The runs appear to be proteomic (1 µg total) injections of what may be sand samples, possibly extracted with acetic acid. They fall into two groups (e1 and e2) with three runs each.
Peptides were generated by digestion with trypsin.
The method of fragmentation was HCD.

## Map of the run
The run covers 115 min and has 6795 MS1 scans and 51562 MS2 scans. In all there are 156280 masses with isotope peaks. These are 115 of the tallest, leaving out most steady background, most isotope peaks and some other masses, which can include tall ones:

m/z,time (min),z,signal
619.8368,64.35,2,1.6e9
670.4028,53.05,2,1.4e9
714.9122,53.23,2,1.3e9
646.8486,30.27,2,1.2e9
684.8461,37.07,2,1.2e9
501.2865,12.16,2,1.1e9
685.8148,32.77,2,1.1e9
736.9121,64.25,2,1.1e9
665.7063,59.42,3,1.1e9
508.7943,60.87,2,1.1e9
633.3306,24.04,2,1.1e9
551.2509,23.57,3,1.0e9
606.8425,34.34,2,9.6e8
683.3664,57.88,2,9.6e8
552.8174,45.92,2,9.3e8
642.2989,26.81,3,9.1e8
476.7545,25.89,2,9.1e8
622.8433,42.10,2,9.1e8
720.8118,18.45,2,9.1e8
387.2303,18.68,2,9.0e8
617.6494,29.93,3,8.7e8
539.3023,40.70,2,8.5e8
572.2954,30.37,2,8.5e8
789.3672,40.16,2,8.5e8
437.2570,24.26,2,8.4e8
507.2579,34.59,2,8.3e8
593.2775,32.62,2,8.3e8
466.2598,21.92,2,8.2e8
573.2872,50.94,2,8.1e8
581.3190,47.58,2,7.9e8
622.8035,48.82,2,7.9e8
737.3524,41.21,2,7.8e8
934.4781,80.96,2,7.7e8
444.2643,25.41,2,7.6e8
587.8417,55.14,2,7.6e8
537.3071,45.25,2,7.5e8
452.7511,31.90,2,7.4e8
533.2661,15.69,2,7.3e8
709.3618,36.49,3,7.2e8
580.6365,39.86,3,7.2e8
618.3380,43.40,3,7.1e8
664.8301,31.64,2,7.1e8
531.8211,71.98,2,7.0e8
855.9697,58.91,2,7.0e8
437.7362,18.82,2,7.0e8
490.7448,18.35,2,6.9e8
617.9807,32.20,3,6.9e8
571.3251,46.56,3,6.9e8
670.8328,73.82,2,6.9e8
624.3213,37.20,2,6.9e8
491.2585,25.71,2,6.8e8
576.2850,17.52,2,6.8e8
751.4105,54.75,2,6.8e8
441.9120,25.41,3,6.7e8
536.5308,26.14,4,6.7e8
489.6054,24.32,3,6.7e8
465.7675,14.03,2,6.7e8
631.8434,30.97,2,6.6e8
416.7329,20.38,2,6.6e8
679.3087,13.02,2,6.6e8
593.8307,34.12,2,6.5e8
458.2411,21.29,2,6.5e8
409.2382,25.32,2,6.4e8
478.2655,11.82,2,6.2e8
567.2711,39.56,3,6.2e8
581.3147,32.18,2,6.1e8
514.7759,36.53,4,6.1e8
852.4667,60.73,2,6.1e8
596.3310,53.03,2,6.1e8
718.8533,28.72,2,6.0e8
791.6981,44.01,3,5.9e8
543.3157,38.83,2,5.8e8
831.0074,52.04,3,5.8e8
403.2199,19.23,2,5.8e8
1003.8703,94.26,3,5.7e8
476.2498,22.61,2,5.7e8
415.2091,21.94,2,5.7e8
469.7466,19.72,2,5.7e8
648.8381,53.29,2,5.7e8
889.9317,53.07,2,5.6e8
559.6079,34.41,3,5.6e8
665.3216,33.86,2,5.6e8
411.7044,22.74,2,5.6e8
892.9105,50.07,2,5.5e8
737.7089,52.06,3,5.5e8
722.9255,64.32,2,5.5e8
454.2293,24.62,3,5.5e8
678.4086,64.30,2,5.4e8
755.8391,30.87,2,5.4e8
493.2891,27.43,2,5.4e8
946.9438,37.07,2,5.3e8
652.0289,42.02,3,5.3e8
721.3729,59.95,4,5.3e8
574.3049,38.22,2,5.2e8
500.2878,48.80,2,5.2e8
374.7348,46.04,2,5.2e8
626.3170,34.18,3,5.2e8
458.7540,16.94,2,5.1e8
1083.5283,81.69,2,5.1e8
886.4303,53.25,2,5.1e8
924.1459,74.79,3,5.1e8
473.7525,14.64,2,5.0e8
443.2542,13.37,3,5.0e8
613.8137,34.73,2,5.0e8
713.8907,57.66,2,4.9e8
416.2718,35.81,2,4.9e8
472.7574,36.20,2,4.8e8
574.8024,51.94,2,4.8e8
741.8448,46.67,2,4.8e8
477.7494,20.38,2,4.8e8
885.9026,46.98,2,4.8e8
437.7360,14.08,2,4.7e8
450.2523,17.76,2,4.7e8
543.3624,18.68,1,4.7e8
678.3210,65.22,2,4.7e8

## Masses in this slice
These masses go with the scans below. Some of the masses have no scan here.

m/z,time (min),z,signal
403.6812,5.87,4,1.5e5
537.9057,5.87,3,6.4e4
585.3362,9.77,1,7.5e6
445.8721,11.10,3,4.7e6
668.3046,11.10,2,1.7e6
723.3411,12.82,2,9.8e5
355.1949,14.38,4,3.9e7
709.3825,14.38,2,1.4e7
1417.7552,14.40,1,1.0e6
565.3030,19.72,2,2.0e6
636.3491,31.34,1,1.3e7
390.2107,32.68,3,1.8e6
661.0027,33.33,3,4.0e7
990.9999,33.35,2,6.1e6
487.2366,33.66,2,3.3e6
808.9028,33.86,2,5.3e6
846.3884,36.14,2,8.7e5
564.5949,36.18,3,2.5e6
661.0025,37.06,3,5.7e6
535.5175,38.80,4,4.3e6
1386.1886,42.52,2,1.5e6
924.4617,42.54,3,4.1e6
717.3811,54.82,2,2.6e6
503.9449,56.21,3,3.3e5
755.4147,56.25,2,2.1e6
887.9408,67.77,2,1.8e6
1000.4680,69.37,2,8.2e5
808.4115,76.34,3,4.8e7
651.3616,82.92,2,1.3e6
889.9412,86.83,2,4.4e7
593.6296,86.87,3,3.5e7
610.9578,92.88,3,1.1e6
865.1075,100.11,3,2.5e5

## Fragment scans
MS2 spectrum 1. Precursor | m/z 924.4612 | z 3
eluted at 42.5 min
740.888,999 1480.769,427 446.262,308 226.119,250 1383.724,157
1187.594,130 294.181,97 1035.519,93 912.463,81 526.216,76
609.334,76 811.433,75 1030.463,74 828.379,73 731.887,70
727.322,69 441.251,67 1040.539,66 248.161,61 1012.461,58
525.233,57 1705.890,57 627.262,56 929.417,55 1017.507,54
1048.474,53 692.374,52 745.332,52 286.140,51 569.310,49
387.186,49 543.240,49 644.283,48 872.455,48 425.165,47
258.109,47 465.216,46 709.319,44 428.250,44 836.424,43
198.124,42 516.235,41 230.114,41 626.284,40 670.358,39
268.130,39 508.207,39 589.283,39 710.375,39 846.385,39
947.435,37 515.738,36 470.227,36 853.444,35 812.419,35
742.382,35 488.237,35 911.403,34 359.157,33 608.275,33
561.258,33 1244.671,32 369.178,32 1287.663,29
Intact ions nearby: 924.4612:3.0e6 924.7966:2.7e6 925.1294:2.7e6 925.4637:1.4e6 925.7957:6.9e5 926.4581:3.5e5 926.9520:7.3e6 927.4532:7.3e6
Putative IDs:
1) QETTTTTTTTPQPPVFQTTTYPTTK [firm, 99%]
Fragment annotation: y2 (248.161), y4 (446.262), y5 (609.334), y6 (710.375), y7 (811.433), y8 (912.463), y9 (1040.539), y10 (1187.594), y12 (1383.724), y12^2 (692.374), y13 (1480.769), y13^2 (740.888), y15 (1705.890), y15^2 (853.444), b2 (258.109), b3 (359.157), b5 (561.258), y4-H2O (428.250), y13-H2O^2 (731.887), b5-H2O (543.240), b6-H2O (644.283), b7-H2O (745.332), b8-H2O (846.385), b9-H2O (947.435), b10-H2O (1048.474), a2 (230.114), internal PQ-CO (198.124), internal PQ (226.119), internal PPV (294.181), internal PPVF (441.251), internal PPVFQ (569.310), internal PPVFQT (670.358)

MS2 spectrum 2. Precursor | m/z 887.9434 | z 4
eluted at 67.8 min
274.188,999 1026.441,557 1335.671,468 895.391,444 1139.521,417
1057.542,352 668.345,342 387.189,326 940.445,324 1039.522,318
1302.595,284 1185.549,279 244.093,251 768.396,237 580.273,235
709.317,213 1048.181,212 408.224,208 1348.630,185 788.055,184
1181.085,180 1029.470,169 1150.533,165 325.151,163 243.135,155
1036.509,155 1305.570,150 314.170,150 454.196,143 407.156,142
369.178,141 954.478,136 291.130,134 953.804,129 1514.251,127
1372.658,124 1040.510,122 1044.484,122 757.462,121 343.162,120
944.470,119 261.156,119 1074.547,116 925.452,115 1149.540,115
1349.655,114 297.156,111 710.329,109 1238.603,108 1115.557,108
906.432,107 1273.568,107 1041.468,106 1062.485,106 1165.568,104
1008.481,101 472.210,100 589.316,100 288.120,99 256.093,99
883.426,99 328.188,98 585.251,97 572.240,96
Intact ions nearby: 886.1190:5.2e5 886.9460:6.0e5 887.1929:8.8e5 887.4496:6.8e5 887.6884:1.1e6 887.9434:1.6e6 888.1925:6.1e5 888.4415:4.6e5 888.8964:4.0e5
Putative IDs:
1) SEIGTDIVEIEPGHMQINFTPAQVGDHEIDVR isolated at M+2 [good, 90%]
Fragment annotation: y2 (274.188), y6 (768.396), y7 (883.426), y8 (940.445), y9 (1039.522), y11 (1238.603), y12 (1335.671), y12^2 (668.345), y21^2 (1181.085), b4 (387.189), b9 (944.470), b10 (1057.542), b17^2 (925.452), y4-NH3^2 (243.135), y10-NH3 (1150.533), b4-H2O (369.178), b6-H2O (585.251), internal PAQ (297.156), internal DIV (328.188)

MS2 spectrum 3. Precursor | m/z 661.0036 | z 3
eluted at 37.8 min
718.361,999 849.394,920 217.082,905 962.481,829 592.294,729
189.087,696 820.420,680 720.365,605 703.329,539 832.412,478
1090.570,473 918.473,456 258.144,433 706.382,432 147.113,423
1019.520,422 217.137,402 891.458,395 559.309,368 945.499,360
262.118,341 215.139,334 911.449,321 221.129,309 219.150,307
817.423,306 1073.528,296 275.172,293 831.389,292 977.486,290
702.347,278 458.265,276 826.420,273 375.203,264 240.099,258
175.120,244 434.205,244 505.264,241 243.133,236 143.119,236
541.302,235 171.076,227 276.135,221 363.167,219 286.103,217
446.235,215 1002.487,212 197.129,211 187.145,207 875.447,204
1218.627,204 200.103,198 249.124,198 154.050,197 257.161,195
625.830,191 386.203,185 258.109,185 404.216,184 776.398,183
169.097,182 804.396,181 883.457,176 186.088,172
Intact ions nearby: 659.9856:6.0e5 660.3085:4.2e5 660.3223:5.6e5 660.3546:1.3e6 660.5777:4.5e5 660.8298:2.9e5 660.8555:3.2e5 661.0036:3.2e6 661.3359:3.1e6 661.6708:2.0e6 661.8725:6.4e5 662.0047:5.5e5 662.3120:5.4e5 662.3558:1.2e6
Putative IDs:
1) KSEITFNAQLEQSTEQK [firm, 99%]
Fragment annotation: y1 (147.113), y2 (275.172), y3 (404.216), y4 (505.264), y5 (592.294), y6 (720.365), y7 (849.394), y8 (962.481), b4 (458.265), b5 (559.309), b6 (706.382), b7 (820.420), b8 (891.458), b8^2 (446.235), b9 (1019.520), y2-H2O (257.161), y2-NH3 (258.144), y3-H2O (386.203), y6-H2O (702.347), y6-NH3 (703.329), y7-H2O (831.389), y9-NH3 (1073.528), b5-H2O (541.302), b9-NH3 (1002.487), internal ST-H2O (171.076), internal NA (186.088), internal IT-CO (187.145), internal ST (189.087), internal IT-H2O (197.129), internal AQ (200.103), internal IT (215.139), internal SE (217.082), internal TF-CO (221.129), internal EQ-H2O (240.099), internal EI (243.133), internal TF (249.124), internal EQ (258.109), internal FN (262.118), internal TFN (363.167), internal TFNA (434.205)

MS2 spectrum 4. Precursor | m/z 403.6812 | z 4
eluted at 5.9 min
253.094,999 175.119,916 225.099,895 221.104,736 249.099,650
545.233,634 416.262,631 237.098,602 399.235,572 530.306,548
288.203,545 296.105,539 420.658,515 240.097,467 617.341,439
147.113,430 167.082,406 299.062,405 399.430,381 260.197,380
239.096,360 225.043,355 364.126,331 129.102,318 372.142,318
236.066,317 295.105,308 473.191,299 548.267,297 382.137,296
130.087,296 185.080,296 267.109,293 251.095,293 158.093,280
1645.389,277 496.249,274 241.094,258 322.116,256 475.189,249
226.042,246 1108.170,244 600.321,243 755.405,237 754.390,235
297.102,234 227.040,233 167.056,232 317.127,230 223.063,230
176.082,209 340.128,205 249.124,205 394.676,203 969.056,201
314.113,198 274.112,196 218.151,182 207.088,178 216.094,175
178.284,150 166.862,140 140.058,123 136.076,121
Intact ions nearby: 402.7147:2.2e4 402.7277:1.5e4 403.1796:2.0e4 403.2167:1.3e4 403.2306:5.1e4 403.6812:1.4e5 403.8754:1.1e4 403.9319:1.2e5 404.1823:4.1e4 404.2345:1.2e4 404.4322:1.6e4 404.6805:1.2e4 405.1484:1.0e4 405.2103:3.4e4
Putative IDs:
1) EHDHSHDHSNQLR [firm, 99%]
Fragment annotation: y1 (175.119), y2 (288.203), y3 (416.262), y4 (530.306), y5 (617.341), y6 (754.390), b2 (267.109), b3 (382.137), b6^2 (372.142), y1-NH3 (158.093), y3-NH3 (399.235), b2-H2O (249.099), b3-H2O (364.126), b4-H2O^2 (251.095), b7-H2O^2 (420.658), precursor-NH3^4 (399.430), internal DHS-H2O (322.116), internal DHS (340.128)

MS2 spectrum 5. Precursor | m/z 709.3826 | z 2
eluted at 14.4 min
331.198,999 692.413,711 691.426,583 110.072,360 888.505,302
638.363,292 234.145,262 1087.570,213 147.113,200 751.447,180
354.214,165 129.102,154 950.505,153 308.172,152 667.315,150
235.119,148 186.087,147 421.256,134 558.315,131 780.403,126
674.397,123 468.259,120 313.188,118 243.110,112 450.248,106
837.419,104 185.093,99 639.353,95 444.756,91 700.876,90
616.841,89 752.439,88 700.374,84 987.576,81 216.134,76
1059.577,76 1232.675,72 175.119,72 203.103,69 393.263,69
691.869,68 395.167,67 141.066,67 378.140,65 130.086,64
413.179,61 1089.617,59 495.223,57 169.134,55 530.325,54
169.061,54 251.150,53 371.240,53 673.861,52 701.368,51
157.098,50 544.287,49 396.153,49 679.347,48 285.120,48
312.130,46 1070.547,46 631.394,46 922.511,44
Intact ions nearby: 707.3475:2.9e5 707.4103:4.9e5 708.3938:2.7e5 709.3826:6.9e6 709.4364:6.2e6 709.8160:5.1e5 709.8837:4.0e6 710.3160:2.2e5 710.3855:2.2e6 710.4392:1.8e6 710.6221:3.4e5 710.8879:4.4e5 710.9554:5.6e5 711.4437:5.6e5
Putative IDs:
1) ANGSTVHIGIHPSK [firm, 99%]
Fragment annotation: y1 (147.113), y2 (234.145), y3 (331.198), y4 (468.259), y6 (638.363), y7 (751.447), y8 (888.505), y8^2 (444.756), y9 (987.576), y12 (1232.675), y12^2 (616.841), y13^2 (673.861), b2 (186.087), b3 (243.110), b7 (667.315), b8 (780.403), b9 (837.419), b10 (950.505), b11 (1087.570), b11^2 (544.287), y1-H2O (129.102), y1-NH3 (130.086), y2-H2O (216.134), y3-H2O (313.188), y4-H2O (450.248), b2-NH3 (169.061), b4-H2O (312.130), b5-H2O (413.179), b11-NH3 (1070.547), a10 (922.511), a11 (1059.577), precursor-H2O^2 (700.374), internal PS-CO (157.098), internal PS (185.093), internal HP (235.119), internal HI (251.150), internal HIG (308.172), internal HIGI (421.256), immonium H (110.072), precursor-H2O^2 13C (700.876)

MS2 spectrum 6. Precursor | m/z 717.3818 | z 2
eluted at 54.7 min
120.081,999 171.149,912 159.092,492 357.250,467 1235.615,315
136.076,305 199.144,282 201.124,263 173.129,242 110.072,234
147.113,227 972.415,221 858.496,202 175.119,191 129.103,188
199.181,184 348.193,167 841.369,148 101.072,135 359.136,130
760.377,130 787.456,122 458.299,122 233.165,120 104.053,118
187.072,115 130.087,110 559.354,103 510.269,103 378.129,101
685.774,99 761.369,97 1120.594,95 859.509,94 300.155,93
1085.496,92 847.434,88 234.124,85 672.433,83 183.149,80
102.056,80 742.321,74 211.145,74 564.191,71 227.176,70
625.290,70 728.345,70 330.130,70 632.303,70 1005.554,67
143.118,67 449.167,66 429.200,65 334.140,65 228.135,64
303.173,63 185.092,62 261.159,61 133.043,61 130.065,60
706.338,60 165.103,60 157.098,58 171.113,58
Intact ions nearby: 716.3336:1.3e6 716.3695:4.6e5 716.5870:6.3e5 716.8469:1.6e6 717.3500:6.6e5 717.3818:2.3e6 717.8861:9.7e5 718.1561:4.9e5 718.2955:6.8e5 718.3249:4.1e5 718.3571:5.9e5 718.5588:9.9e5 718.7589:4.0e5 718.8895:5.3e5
Putative IDs:
1) VVDDFADITTPLK [firm, 99%]
Fragment annotation: y1 (147.113), y3 (357.250), y4 (458.299), y5 (559.354), y6 (672.433), y7 (787.456), y8 (858.496), y9 (1005.554), y10 (1120.594), y11 (1235.615), b2 (199.144), b4 (429.200), y1-H2O (129.103), y1-NH3 (130.087), a2 (171.149), internal PL-CO (183.149), internal AD (187.072), internal PL (211.145), internal ADI (300.155), internal VDD (330.130), internal DFA (334.140), internal DDF (378.129), internal DDFA (449.167), immonium F (120.081)

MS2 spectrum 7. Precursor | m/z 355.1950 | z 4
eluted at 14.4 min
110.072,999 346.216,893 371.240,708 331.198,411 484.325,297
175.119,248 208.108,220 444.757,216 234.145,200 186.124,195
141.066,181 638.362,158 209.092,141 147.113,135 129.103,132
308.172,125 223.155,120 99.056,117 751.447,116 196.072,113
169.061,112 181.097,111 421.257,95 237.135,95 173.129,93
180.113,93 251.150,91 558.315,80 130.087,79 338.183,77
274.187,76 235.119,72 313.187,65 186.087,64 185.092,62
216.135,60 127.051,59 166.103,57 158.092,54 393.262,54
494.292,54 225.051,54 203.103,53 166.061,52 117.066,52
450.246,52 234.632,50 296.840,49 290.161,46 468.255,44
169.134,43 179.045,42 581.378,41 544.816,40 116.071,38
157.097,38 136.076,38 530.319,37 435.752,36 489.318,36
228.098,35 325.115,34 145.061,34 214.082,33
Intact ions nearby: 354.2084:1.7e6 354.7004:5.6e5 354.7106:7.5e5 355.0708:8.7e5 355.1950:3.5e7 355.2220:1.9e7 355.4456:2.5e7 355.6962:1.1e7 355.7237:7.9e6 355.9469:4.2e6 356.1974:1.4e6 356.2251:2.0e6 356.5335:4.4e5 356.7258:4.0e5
The same neutral mass as scan 5, in a different charge state and at about the same time. Shared peaks include that scan's b2, y1, y2, y3, y4, y6, y7 and y8^2.
Putative IDs:
1) ANGSTVHIGIHPSK [firm, 99%]
Fragment annotation: y1 (147.113), y2 (234.145), y3 (331.198), y3^2 (166.103), y4 (468.255), y4^2 (234.632), y6 (638.362), y7 (751.447), y8^2 (444.757), y8^3 (296.840), y9^2 (494.292), y10^2 (544.816), b2 (186.087), y1-H2O (129.103), y1-NH3 (130.087), y2-H2O (216.135), y3-H2O (313.187), y3-H2O^2 (157.097), y4-H2O (450.246), y8-H2O^2 (435.752), b2-NH3 (169.061), a2 (158.092), internal HIG (308.172), internal TVH (338.183), internal HIGI (421.257), immonium H (110.072)

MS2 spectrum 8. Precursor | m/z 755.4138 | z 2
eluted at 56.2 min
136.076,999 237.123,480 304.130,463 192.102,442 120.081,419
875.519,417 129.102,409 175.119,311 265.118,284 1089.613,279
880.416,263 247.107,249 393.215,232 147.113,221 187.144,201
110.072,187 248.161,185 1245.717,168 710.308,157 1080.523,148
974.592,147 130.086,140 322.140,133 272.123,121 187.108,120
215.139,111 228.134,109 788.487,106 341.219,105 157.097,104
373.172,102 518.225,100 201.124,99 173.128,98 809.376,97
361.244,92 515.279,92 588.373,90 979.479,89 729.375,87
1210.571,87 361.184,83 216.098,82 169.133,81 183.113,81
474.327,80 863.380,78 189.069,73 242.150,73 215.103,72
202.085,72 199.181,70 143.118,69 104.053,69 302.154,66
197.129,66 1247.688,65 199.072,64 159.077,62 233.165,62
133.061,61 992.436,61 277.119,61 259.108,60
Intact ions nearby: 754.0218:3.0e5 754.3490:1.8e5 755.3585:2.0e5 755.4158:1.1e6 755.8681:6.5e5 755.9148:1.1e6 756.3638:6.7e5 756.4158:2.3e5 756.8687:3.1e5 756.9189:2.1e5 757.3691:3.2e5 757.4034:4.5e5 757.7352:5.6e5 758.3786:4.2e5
Putative IDs:
1) YTGVDVSSLNLITK [firm, 99%]
Fragment annotation: y1 (147.113), y2 (248.161), y3 (361.244), y4 (474.327), y5 (588.373), y7 (788.487), y8 (875.519), y9 (974.592), y10 (1089.613), y12 (1245.717), b2 (265.118), b3 (322.140), b8 (809.376), y1-H2O (129.102), y1-NH3 (130.086), b2-H2O (247.107), b3-H2O (304.130), b5-H2O (518.225), a2 (237.123), internal GV (157.097), internal TG (159.077), internal SL-CO (173.128), internal SL-H2O (183.113), internal VS (187.108), internal IT-CO (187.144), internal IT-H2O (197.129), internal SL (201.124), internal VD (215.103), internal IT (215.139), internal LN (228.134), internal GVD (272.123), internal LNL (341.219), internal TGVD (373.172), immonium Y (136.076)
Apparently also in the isolation window: MGIETVAVFSDADR [z=2] - y1 (175.119), b2 (189.069), b3 (302.154), y3 (361.184), y6 (710.308), y8 (880.416), y9 (979.479)

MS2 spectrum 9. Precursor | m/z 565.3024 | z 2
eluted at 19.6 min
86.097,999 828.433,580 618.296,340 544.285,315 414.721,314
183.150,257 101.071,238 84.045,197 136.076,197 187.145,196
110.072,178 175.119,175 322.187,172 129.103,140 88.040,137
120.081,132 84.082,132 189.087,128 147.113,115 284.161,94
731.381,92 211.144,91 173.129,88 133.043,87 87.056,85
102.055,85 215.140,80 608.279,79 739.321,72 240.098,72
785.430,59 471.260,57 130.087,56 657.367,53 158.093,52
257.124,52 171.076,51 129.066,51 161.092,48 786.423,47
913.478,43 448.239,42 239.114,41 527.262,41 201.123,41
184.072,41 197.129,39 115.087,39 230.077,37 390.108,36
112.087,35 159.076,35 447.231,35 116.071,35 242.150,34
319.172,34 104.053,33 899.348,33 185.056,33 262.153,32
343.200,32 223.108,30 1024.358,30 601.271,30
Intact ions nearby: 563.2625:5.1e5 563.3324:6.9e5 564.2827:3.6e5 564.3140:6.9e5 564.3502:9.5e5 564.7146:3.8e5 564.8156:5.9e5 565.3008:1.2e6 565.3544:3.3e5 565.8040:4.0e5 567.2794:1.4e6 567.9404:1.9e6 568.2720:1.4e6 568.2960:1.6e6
Putative IDs:
1) TSIPIGQNSGR [firm, 99%]
Fragment annotation: y1 (175.119), y3 (319.172), y6 (618.296), y7 (731.381), y8 (828.433), y8^2 (414.721), y9^2 (471.260), b2 (189.087), y1-NH3 (158.093), y6-NH3 (601.271), b2-H2O (171.076), b3-H2O (284.161), a2 (161.092), internal SI-CO (173.129), internal IP-CO (183.150), internal SI (201.123), internal IP (211.144), immonium Q-NH3 (84.045), immonium L/I (86.097), immonium N (87.056), immonium Q (101.071), immonium R-NH3 (112.087)

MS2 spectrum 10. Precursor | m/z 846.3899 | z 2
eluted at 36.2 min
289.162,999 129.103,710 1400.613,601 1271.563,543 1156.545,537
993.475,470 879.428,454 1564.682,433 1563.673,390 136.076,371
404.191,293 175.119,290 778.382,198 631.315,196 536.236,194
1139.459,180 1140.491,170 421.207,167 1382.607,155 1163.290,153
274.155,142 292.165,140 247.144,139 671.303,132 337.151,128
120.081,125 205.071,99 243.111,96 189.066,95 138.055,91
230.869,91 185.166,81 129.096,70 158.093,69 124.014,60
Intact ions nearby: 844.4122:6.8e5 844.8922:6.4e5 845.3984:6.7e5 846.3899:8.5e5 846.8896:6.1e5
Putative IDs:
1) KYEDYNTFNIDGGR [firm, 99%]
Fragment annotation: y1 (175.119), y3 (289.162), y4 (404.191), y6 (631.315), y7 (778.382), y8 (879.428), y9 (993.475), y10 (1156.545), y11 (1271.563), y12 (1400.613), y13 (1563.673), b2 (292.165), b3 (421.207), b4 (536.236), y1-NH3 (158.093), y12-H2O (1382.607), b2-H2O (274.155), immonium F (120.081), immonium Y (136.076), y13 13C (1564.682)

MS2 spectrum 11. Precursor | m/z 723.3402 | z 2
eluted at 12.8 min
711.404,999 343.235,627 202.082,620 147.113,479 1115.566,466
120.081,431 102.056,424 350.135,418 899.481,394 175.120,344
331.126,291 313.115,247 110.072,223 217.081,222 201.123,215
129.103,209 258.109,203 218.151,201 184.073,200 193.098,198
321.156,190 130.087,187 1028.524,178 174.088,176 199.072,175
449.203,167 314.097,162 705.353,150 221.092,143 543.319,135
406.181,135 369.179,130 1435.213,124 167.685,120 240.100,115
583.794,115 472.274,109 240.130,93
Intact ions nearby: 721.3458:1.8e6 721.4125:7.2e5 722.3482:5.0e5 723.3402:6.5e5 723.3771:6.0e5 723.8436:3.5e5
Putative IDs:
1) NSESESTPAAEPVK [firm, 99%]
Fragment annotation: y1 (147.113), y3 (343.235), y4 (472.274), y5 (543.319), y7 (711.404), y9 (899.481), y10 (1028.524), y11 (1115.566), b2 (202.082), b3 (331.126), y1-H2O (129.103), y1-NH3 (130.087), b2-H2O (184.073), b3-H2O (313.115), b3-NH3 (314.097), a2 (174.088), internal SE-H2O (199.072), internal SE (217.081), internal PAAE (369.179), immonium E (102.056)

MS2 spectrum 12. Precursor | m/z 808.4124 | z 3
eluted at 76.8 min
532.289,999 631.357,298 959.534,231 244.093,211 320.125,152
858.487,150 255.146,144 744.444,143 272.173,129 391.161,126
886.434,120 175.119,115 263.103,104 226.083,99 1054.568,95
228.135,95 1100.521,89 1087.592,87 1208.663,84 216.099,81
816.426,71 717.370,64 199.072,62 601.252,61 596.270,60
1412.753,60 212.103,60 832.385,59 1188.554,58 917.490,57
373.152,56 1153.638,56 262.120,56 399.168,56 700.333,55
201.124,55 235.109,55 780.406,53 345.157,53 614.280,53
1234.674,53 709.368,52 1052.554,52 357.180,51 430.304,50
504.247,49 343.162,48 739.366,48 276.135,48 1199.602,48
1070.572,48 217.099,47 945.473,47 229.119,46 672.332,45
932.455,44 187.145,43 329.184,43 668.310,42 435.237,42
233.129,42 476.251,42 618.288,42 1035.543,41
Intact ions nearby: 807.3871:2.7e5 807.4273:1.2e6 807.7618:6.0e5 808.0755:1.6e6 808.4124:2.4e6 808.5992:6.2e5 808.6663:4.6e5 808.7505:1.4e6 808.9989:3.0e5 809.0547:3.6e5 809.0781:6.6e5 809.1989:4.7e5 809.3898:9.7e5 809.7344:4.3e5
Putative IDs:
1) FDGALNVDLNEFQTNLVPYPR isolated at M+1 [good, 90%]
Fragment annotation: y1 (175.119), y2 (272.173), y3 (435.237), y4 (532.289), y5 (631.357), y6 (744.444), y7 (858.487), y8 (959.534), y9 (1087.592), b2 (263.103), b3 (320.125), b4 (391.161), b5 (504.247), b6 (618.288), b8 (832.385), b9 (945.473), b11 (1188.554), y2-NH3 (255.146), y9-NH3 (1070.572), b4-H2O (373.152), b7-NH3 (700.333), a2 (235.109), a5 (476.251), internal DL-CO (201.124), internal TN (216.099), internal NE-H2O (226.083), internal LN (228.135), internal DL (229.119), internal NE (244.093), internal FQ (276.135), internal TNL (329.184), internal DLN (343.162), internal LNE (357.180)

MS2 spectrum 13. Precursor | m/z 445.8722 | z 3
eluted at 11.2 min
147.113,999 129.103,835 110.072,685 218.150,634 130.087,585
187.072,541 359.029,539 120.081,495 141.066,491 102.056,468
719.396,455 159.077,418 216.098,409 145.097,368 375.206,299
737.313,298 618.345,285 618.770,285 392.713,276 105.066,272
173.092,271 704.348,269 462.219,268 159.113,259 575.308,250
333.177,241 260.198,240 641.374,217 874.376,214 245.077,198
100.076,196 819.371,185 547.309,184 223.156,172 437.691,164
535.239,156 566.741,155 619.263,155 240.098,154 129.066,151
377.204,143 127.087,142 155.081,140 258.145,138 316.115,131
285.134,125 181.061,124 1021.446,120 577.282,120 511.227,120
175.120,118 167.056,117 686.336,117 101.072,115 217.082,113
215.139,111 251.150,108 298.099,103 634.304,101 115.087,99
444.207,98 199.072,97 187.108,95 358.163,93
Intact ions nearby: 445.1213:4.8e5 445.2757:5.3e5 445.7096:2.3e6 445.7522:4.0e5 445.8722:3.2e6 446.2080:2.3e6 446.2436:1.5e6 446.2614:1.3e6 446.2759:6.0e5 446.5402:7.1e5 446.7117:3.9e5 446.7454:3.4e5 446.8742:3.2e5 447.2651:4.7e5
Putative IDs:
1) VSQFHC[Carbamidomethyl]AETEK [firm, 99%]
Fragment annotation: y1 (147.113), y3 (377.204), y5 (577.282), y6 (737.313), y7 (874.376), y7^2 (437.691), y8 (1021.446), y8^2 (511.227), y10^2 (618.770), b2 (187.108), y1-H2O (129.103), y1-NH3 (130.087), y2-H2O (258.145), y9-NH3^2 (566.741), a2 (159.113), immonium Q (101.072), immonium E (102.056), immonium H (110.072), immonium F (120.081)
Apparently also in the isolation window: ADELEDAK [z=2] - b2 (187.072), y2 (218.150), b3 (316.115), y3 (333.177), y4 (462.219), y5 (575.308), y6 (704.348), y7 (819.371)

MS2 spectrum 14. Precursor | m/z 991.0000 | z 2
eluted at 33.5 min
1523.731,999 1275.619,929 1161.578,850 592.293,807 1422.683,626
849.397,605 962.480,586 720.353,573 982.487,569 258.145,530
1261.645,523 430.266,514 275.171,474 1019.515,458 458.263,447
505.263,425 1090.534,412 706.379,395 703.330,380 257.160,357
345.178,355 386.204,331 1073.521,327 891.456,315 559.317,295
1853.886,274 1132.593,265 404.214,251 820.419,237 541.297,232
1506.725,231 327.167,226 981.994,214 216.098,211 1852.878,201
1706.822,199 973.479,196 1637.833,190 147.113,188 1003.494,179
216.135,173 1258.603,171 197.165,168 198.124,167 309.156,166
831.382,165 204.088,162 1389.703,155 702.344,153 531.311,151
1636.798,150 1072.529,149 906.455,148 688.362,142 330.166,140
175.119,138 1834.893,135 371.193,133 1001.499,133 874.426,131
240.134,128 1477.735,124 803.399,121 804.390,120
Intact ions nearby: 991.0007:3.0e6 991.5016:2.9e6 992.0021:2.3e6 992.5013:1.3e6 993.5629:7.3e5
Same neutral mass as scan 3, at another charge, but 4 min earlier. Shared peaks include scan 3's y1, y2, y3, y4, y5, y6, y7 and y8.
Putative IDs:
1) KSEITFNAQLEQSTEQK [firm, 99%]
Fragment annotation: y1 (147.113), y2 (275.171), y3 (404.214), y4 (505.263), y5 (592.293), y6 (720.353), y7 (849.397), y8 (962.480), y9 (1090.534), y10 (1161.578), y11 (1275.619), y12 (1422.683), y13 (1523.731), y14 (1636.798), y16 (1852.878), b2 (216.135), b3 (345.178), b4 (458.263), b5 (559.317), b6 (706.379), b7 (820.419), b8 (891.456), b9 (1019.515), b10 (1132.593), b11 (1261.645), b12 (1389.703), b15 (1706.822), b16 (1834.893), y2-H2O (257.160), y2-NH3 (258.145), y3-H2O (386.204), y6-H2O (702.344), y6-NH3 (703.330), y7-H2O (831.382), y9-H2O (1072.529), y9-NH3 (1073.521), y11-NH3 (1258.603), y13-NH3 (1506.725), b2-H2O (198.124), b3-H2O (327.167), b5-H2O (541.297), b6-H2O (688.362), b7-NH3 (803.399), b8-NH3 (874.426), b9-H2O (1001.499), a4 (430.266), a5 (531.311), precursor-H2O^2 (981.994), precursor-NH3^2 (982.487), internal QS (216.098), internal SEI (330.166), internal QLE (371.193), y16 13C (1853.886)

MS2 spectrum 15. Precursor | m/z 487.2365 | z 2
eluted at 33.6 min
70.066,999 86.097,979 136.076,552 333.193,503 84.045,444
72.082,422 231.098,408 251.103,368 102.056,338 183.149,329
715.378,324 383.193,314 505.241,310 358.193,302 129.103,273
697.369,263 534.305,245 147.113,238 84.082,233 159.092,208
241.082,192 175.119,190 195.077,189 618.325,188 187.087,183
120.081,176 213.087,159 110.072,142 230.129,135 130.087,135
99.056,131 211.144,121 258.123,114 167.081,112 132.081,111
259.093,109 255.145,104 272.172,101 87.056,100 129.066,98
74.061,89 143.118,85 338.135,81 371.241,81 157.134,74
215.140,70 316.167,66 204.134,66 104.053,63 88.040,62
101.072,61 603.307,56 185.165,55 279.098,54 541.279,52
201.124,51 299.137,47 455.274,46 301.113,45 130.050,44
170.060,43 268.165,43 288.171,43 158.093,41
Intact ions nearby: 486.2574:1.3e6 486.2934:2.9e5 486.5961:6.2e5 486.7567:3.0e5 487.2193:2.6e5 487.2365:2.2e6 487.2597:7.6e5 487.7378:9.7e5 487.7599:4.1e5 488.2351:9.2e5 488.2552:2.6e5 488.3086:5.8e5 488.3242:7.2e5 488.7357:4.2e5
Putative IDs:
1) EEPLGDWK [firm, 99%]
Fragment annotation: y1 (147.113), y2 (333.193), y4 (505.241), y5 (618.325), y6 (715.378), y6^2 (358.193), b2 (259.093), y1-H2O (129.103), y1-NH3 (130.087), y2-NH3 (316.167), y6-H2O (697.369), b2-H2O (241.082), b3-H2O (338.135), a1 (102.056), a2 (231.098), internal PL-CO (183.149), internal PL (211.144), internal PLG (268.165), internal PLGD (383.193), immonium P (70.066), immonium E-H2O (84.045), immonium K-NH3 (84.082), immonium L/I (86.097), immonium D (88.040), immonium W (159.092)

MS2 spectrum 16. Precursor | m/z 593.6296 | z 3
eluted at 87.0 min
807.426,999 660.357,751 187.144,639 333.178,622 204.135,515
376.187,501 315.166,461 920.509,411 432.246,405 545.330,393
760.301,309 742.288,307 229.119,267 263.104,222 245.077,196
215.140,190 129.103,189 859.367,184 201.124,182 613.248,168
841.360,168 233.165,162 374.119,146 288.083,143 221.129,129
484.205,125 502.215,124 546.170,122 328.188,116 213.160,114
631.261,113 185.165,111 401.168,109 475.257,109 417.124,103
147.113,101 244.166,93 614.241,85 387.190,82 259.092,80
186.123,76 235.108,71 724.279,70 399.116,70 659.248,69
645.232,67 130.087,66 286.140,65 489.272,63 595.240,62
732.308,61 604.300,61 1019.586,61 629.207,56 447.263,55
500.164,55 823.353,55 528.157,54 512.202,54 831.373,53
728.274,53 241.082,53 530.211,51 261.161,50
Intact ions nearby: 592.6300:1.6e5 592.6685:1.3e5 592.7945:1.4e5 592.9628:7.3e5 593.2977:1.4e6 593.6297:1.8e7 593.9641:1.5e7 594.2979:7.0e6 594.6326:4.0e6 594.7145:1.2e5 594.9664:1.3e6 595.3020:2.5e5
Putative IDs:
1) TLGDDEEVLFDLVEGK [firm, 99%]
Fragment annotation: y1 (147.113), y2 (204.135), y3 (333.178), y4 (432.246), y5 (545.330), y6 (660.357), y7 (807.426), y8 (920.509), y9 (1019.586), b2 (215.140), b4 (387.190), b5 (502.215), b6 (631.261), b7 (760.301), b8 (859.367), y1-H2O (129.103), y1-NH3 (130.087), y2-H2O (186.123), y3-H2O (315.166), b5-H2O (484.205), b6-H2O (613.248), b7-H2O (742.288), b8-H2O (841.360), a2 (187.144), a3 (244.166), a7 (732.308), a8 (831.373), internal VL-CO (185.165), internal EV-CO (201.124), internal VL (213.160), internal EV (229.119), internal LF-CO (233.165), internal FD-CO (235.108), internal EE-H2O (241.082), internal DE (245.077), internal EE (259.092), internal LF (261.161), internal FD (263.104), internal LGD (286.140), internal GDD (288.083), internal DLV (328.188), internal DEE (374.119), internal LFD (376.187), internal LGDD (401.168), internal GDDE (417.124), internal VLFD (475.257), internal EVLF (489.272)

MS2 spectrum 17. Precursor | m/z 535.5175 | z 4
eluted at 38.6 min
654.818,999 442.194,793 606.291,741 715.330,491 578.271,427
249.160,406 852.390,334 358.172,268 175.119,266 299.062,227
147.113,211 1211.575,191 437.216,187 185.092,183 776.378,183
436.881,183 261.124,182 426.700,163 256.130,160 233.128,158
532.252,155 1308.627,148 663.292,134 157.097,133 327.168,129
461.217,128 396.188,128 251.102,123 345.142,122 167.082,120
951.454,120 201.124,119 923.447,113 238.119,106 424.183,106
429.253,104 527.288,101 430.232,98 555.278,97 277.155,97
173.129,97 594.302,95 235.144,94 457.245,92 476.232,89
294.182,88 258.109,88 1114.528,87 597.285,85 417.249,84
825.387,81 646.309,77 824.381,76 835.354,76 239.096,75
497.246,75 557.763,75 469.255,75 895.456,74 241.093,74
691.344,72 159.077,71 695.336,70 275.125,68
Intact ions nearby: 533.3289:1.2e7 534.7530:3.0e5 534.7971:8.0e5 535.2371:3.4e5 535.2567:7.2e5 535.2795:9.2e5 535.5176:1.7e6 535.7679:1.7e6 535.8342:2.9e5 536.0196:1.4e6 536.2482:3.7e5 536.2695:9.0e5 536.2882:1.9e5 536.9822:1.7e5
Putative IDs:
1) LYPSAADIPPYVHHGTMNR [firm, 99%]
Fragment annotation: y1 (175.119), y5 (578.271), y6 (715.330), y6^2 (358.172), y7 (852.390), y7^2 (426.700), y8 (951.454), y8^2 (476.232), y9 (1114.528), y9^2 (557.763), y10 (1211.575), y10^2 (606.291), y11 (1308.627), y11^2 (654.818), y11^3 (436.881), b2 (277.155), y7-NH3 (835.354), y10-H2O^2 (597.285), y11-NH3^2 (646.309), y17-NH3^2 (923.447), a2 (249.160), internal PS-CO (157.097), internal SA (159.077), internal PS-H2O (167.082), internal PS (185.092), internal YP-CO (233.128), internal PSA-H2O (238.119), internal PSA (256.130), internal AAD (258.109), internal YP (261.124), internal HH (275.125), internal PSAA (327.168), internal SAAD (345.142), internal PSAAD (442.194), internal PPYV (457.245), internal PSAADI (555.278), internal PPYVH (594.302), y11^3 13C (437.216)

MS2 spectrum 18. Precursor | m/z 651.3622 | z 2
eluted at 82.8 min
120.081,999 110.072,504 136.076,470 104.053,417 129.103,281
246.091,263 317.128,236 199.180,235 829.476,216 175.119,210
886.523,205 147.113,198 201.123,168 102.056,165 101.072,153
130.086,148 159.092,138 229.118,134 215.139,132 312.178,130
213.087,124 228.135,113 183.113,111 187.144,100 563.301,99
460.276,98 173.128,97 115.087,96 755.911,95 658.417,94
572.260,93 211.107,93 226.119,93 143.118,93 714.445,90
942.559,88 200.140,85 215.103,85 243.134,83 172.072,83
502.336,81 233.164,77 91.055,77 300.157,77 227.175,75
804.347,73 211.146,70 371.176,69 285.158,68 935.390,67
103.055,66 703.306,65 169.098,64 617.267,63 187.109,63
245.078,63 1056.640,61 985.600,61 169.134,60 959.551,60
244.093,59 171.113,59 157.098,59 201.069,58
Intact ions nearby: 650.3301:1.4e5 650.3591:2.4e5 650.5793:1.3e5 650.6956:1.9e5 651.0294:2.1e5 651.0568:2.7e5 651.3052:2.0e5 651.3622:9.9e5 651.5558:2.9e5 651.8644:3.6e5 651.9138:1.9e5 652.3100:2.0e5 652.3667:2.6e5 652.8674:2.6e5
Putative IDs:
1) MNAVEVVVAELK [firm, 99%]
Fragment annotation: y1 (147.113), y4 (460.276), y6 (658.417), y8 (886.523), y9 (985.600), y10 (1056.640), b2 (246.091), b3 (317.128), y1-H2O (129.103), y1-NH3 (130.086), immonium E (102.056), immonium M (104.053)

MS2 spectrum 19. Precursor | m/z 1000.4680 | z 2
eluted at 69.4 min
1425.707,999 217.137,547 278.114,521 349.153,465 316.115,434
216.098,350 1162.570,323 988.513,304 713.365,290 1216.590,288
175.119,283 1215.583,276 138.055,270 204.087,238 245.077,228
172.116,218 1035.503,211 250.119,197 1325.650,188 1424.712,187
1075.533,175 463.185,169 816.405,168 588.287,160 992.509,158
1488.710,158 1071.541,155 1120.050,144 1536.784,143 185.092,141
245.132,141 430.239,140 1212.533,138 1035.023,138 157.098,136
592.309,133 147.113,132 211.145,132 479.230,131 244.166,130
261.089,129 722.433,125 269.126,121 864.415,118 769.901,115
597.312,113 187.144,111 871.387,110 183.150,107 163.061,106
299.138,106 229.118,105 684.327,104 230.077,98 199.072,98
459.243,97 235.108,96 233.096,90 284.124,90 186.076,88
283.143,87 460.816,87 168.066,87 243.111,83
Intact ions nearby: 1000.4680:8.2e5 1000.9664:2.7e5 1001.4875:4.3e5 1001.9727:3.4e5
Putative IDs:
1) NYAYYYSSPADILNSMK [good, 90%]
Fragment annotation: y1 (147.113), y4 (479.230), y5 (592.309), y9 (988.513), y10 (1075.533), y11 (1162.570), y12 (1325.650), y13 (1488.710), b2 (278.114), b3 (349.153), b2-NH3 (261.089), a2 (250.119), internal PAD (284.124)

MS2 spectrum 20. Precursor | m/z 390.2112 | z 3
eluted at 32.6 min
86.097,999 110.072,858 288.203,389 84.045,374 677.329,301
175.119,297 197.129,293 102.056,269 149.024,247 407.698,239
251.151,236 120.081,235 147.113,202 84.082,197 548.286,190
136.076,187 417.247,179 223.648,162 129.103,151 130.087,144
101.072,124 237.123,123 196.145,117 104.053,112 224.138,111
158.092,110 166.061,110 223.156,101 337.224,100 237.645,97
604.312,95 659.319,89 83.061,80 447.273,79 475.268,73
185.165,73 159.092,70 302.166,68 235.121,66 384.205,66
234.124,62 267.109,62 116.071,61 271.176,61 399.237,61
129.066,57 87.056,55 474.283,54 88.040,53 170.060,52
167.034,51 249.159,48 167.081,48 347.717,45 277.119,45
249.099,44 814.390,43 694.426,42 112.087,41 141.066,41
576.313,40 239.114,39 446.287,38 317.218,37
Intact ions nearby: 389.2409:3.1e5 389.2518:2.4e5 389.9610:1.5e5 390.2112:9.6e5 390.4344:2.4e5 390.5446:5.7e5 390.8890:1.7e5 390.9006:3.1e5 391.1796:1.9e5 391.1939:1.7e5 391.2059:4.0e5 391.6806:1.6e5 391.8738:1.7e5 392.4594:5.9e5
Putative IDs:
1) QLLHEMELR [firm, 99%]
Fragment annotation: y1 (175.119), y2 (288.203), y3 (417.247), y4 (548.286), y5 (677.329), y6 (814.390), y6^2 (407.698), y1-NH3 (158.092), y2-NH3 (271.176), y3-H2O (399.237), y5-H2O (659.319), b2-H2O (224.138), b3-H2O (337.224), b4-H2O (474.283), b4-NH3 (475.268), b4-H2O^2 (237.645), b5-NH3 (604.312), b5-H2O^2 (302.166), a1 (101.072), precursor-H2O^3 (384.205), internal LH-CO (223.156), internal HE-CO (239.114), internal HE-H2O (249.099), internal LH (251.151), internal HE (267.109), immonium E-H2O (84.045), immonium L/I (86.097), immonium E (102.056), immonium M (104.053), immonium H (110.072), immonium R-NH3 (112.087)

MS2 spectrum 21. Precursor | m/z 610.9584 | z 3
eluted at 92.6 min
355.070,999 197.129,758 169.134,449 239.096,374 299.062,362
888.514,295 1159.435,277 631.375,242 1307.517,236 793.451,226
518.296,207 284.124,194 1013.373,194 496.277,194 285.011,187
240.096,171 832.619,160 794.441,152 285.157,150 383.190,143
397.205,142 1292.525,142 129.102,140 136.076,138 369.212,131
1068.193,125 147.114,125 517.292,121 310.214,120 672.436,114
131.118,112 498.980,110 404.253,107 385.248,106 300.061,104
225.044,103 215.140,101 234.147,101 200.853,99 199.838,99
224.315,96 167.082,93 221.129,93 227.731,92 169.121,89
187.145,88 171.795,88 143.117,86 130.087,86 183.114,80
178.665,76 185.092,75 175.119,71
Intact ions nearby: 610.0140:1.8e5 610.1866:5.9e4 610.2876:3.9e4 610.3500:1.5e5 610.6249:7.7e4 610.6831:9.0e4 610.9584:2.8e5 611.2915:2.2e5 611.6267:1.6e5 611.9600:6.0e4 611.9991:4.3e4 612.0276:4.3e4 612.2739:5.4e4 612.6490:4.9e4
Putative IDs: no peptide assigned

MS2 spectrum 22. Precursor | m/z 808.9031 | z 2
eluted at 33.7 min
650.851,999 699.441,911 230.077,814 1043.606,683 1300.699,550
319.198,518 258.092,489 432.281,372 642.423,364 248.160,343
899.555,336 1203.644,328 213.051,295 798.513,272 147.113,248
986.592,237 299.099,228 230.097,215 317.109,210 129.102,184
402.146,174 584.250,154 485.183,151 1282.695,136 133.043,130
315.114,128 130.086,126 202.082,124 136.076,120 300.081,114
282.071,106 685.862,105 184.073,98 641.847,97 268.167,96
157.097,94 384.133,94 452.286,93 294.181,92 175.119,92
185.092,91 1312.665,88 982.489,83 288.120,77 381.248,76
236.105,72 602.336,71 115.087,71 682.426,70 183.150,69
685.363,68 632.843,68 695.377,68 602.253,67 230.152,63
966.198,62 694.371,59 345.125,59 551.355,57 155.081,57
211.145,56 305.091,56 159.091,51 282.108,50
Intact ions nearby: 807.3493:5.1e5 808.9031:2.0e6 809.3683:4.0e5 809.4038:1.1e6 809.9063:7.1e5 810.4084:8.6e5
Putative IDs:
1) NDSPC[Carbamidomethyl]GSTVGPILATK [firm, 99%]
Fragment annotation: y1 (147.113), y2 (248.160), y3 (319.198), y4 (432.281), y6 (642.423), y7 (699.441), y8 (798.513), y9 (899.555), y10 (986.592), y11 (1043.606), y12 (1203.644), y13 (1300.699), y13^2 (650.851), y14^2 (694.371), b2 (230.077), b3 (317.109), y1-H2O (129.102), y1-NH3 (130.086), y2-H2O (230.152), y13-H2O (1282.695), y13-H2O^2 (641.847), y14-H2O^2 (685.363), y14-NH3^2 (685.862), b2-NH3 (213.051), b3-H2O (299.099), b3-NH3 (300.081), a2 (202.082), internal GP (155.081), internal VG (157.097), internal PI-CO (183.150), internal SP (185.092), internal PI (211.145), internal PC[Carbamidomethyl]-CO (230.097), internal PC[Carbamidomethyl] (258.092), internal GPI (268.167), internal C[Carbamidomethyl]GS (305.091), internal PC[Carbamidomethyl]G (315.114), internal SPC[Carbamidomethyl] (345.125), internal GPIL (381.248), internal SPC[Carbamidomethyl]G (402.146), immonium C(cam) (133.043)

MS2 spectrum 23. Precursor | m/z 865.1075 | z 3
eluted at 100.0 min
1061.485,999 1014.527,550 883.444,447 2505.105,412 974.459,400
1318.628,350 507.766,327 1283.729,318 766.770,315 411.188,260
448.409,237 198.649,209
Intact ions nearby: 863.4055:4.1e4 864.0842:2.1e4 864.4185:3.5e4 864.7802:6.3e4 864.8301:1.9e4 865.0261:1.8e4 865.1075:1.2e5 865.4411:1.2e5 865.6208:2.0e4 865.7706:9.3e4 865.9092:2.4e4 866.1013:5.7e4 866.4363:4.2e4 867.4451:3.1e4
Putative IDs:
1) EPNINSFVIFIGSLSDEADQLQR isolated at M+1 [tentative, 60%]
Fragment annotation: y8 (974.459), y9 (1061.485), y12 (1318.628), b9 (1014.527), b8-H2O (883.444)

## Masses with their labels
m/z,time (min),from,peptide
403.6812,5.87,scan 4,EHDHSHDHSNQLR
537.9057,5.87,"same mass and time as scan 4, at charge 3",EHDHSHDHSNQLR
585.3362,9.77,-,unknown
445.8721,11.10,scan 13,VSQFHC[Carbamidomethyl]AETEK
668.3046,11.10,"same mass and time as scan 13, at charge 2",VSQFHC[Carbamidomethyl]AETEK
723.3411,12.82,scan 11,NSESESTPAAEPVK
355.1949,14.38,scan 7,ANGSTVHIGIHPSK
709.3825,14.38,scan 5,ANGSTVHIGIHPSK
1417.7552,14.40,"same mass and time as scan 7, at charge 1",ANGSTVHIGIHPSK
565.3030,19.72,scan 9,TSIPIGQNSGR
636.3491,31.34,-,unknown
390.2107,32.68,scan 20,QLLHEMELR
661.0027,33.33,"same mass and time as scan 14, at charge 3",KSEITFNAQLEQSTEQK
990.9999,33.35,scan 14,KSEITFNAQLEQSTEQK
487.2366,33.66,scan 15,EEPLGDWK
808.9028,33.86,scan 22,NDSPC[Carbamidomethyl]GSTVGPILATK
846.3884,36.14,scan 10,KYEDYNTFNIDGGR
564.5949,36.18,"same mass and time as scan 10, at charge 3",KYEDYNTFNIDGGR
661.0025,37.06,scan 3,KSEITFNAQLEQSTEQK
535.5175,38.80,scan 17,LYPSAADIPPYVHHGTMNR
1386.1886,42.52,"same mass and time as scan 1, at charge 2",QETTTTTTTTPQPPVFQTTTYPTTK
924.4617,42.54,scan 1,QETTTTTTTTPQPPVFQTTTYPTTK
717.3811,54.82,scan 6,VVDDFADITTPLK
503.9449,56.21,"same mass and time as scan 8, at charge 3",YTGVDVSSLNLITK
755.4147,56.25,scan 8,YTGVDVSSLNLITK
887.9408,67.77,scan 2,SEIGTDIVEIEPGHMQINFTPAQVGDHEIDVR isolated at M+2
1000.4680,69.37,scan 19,NYAYYYSSPADILNSMK
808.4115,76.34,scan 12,FDGALNVDLNEFQTNLVPYPR isolated at M+1
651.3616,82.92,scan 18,MNAVEVVVAELK
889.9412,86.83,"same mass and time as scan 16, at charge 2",TLGDDEEVLFDLVEGK
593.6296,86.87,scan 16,TLGDDEEVLFDLVEGK
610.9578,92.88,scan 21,unknown
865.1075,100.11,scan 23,EPNINSFVIFIGSLSDEADQLQR isolated at M+1 (uncertain)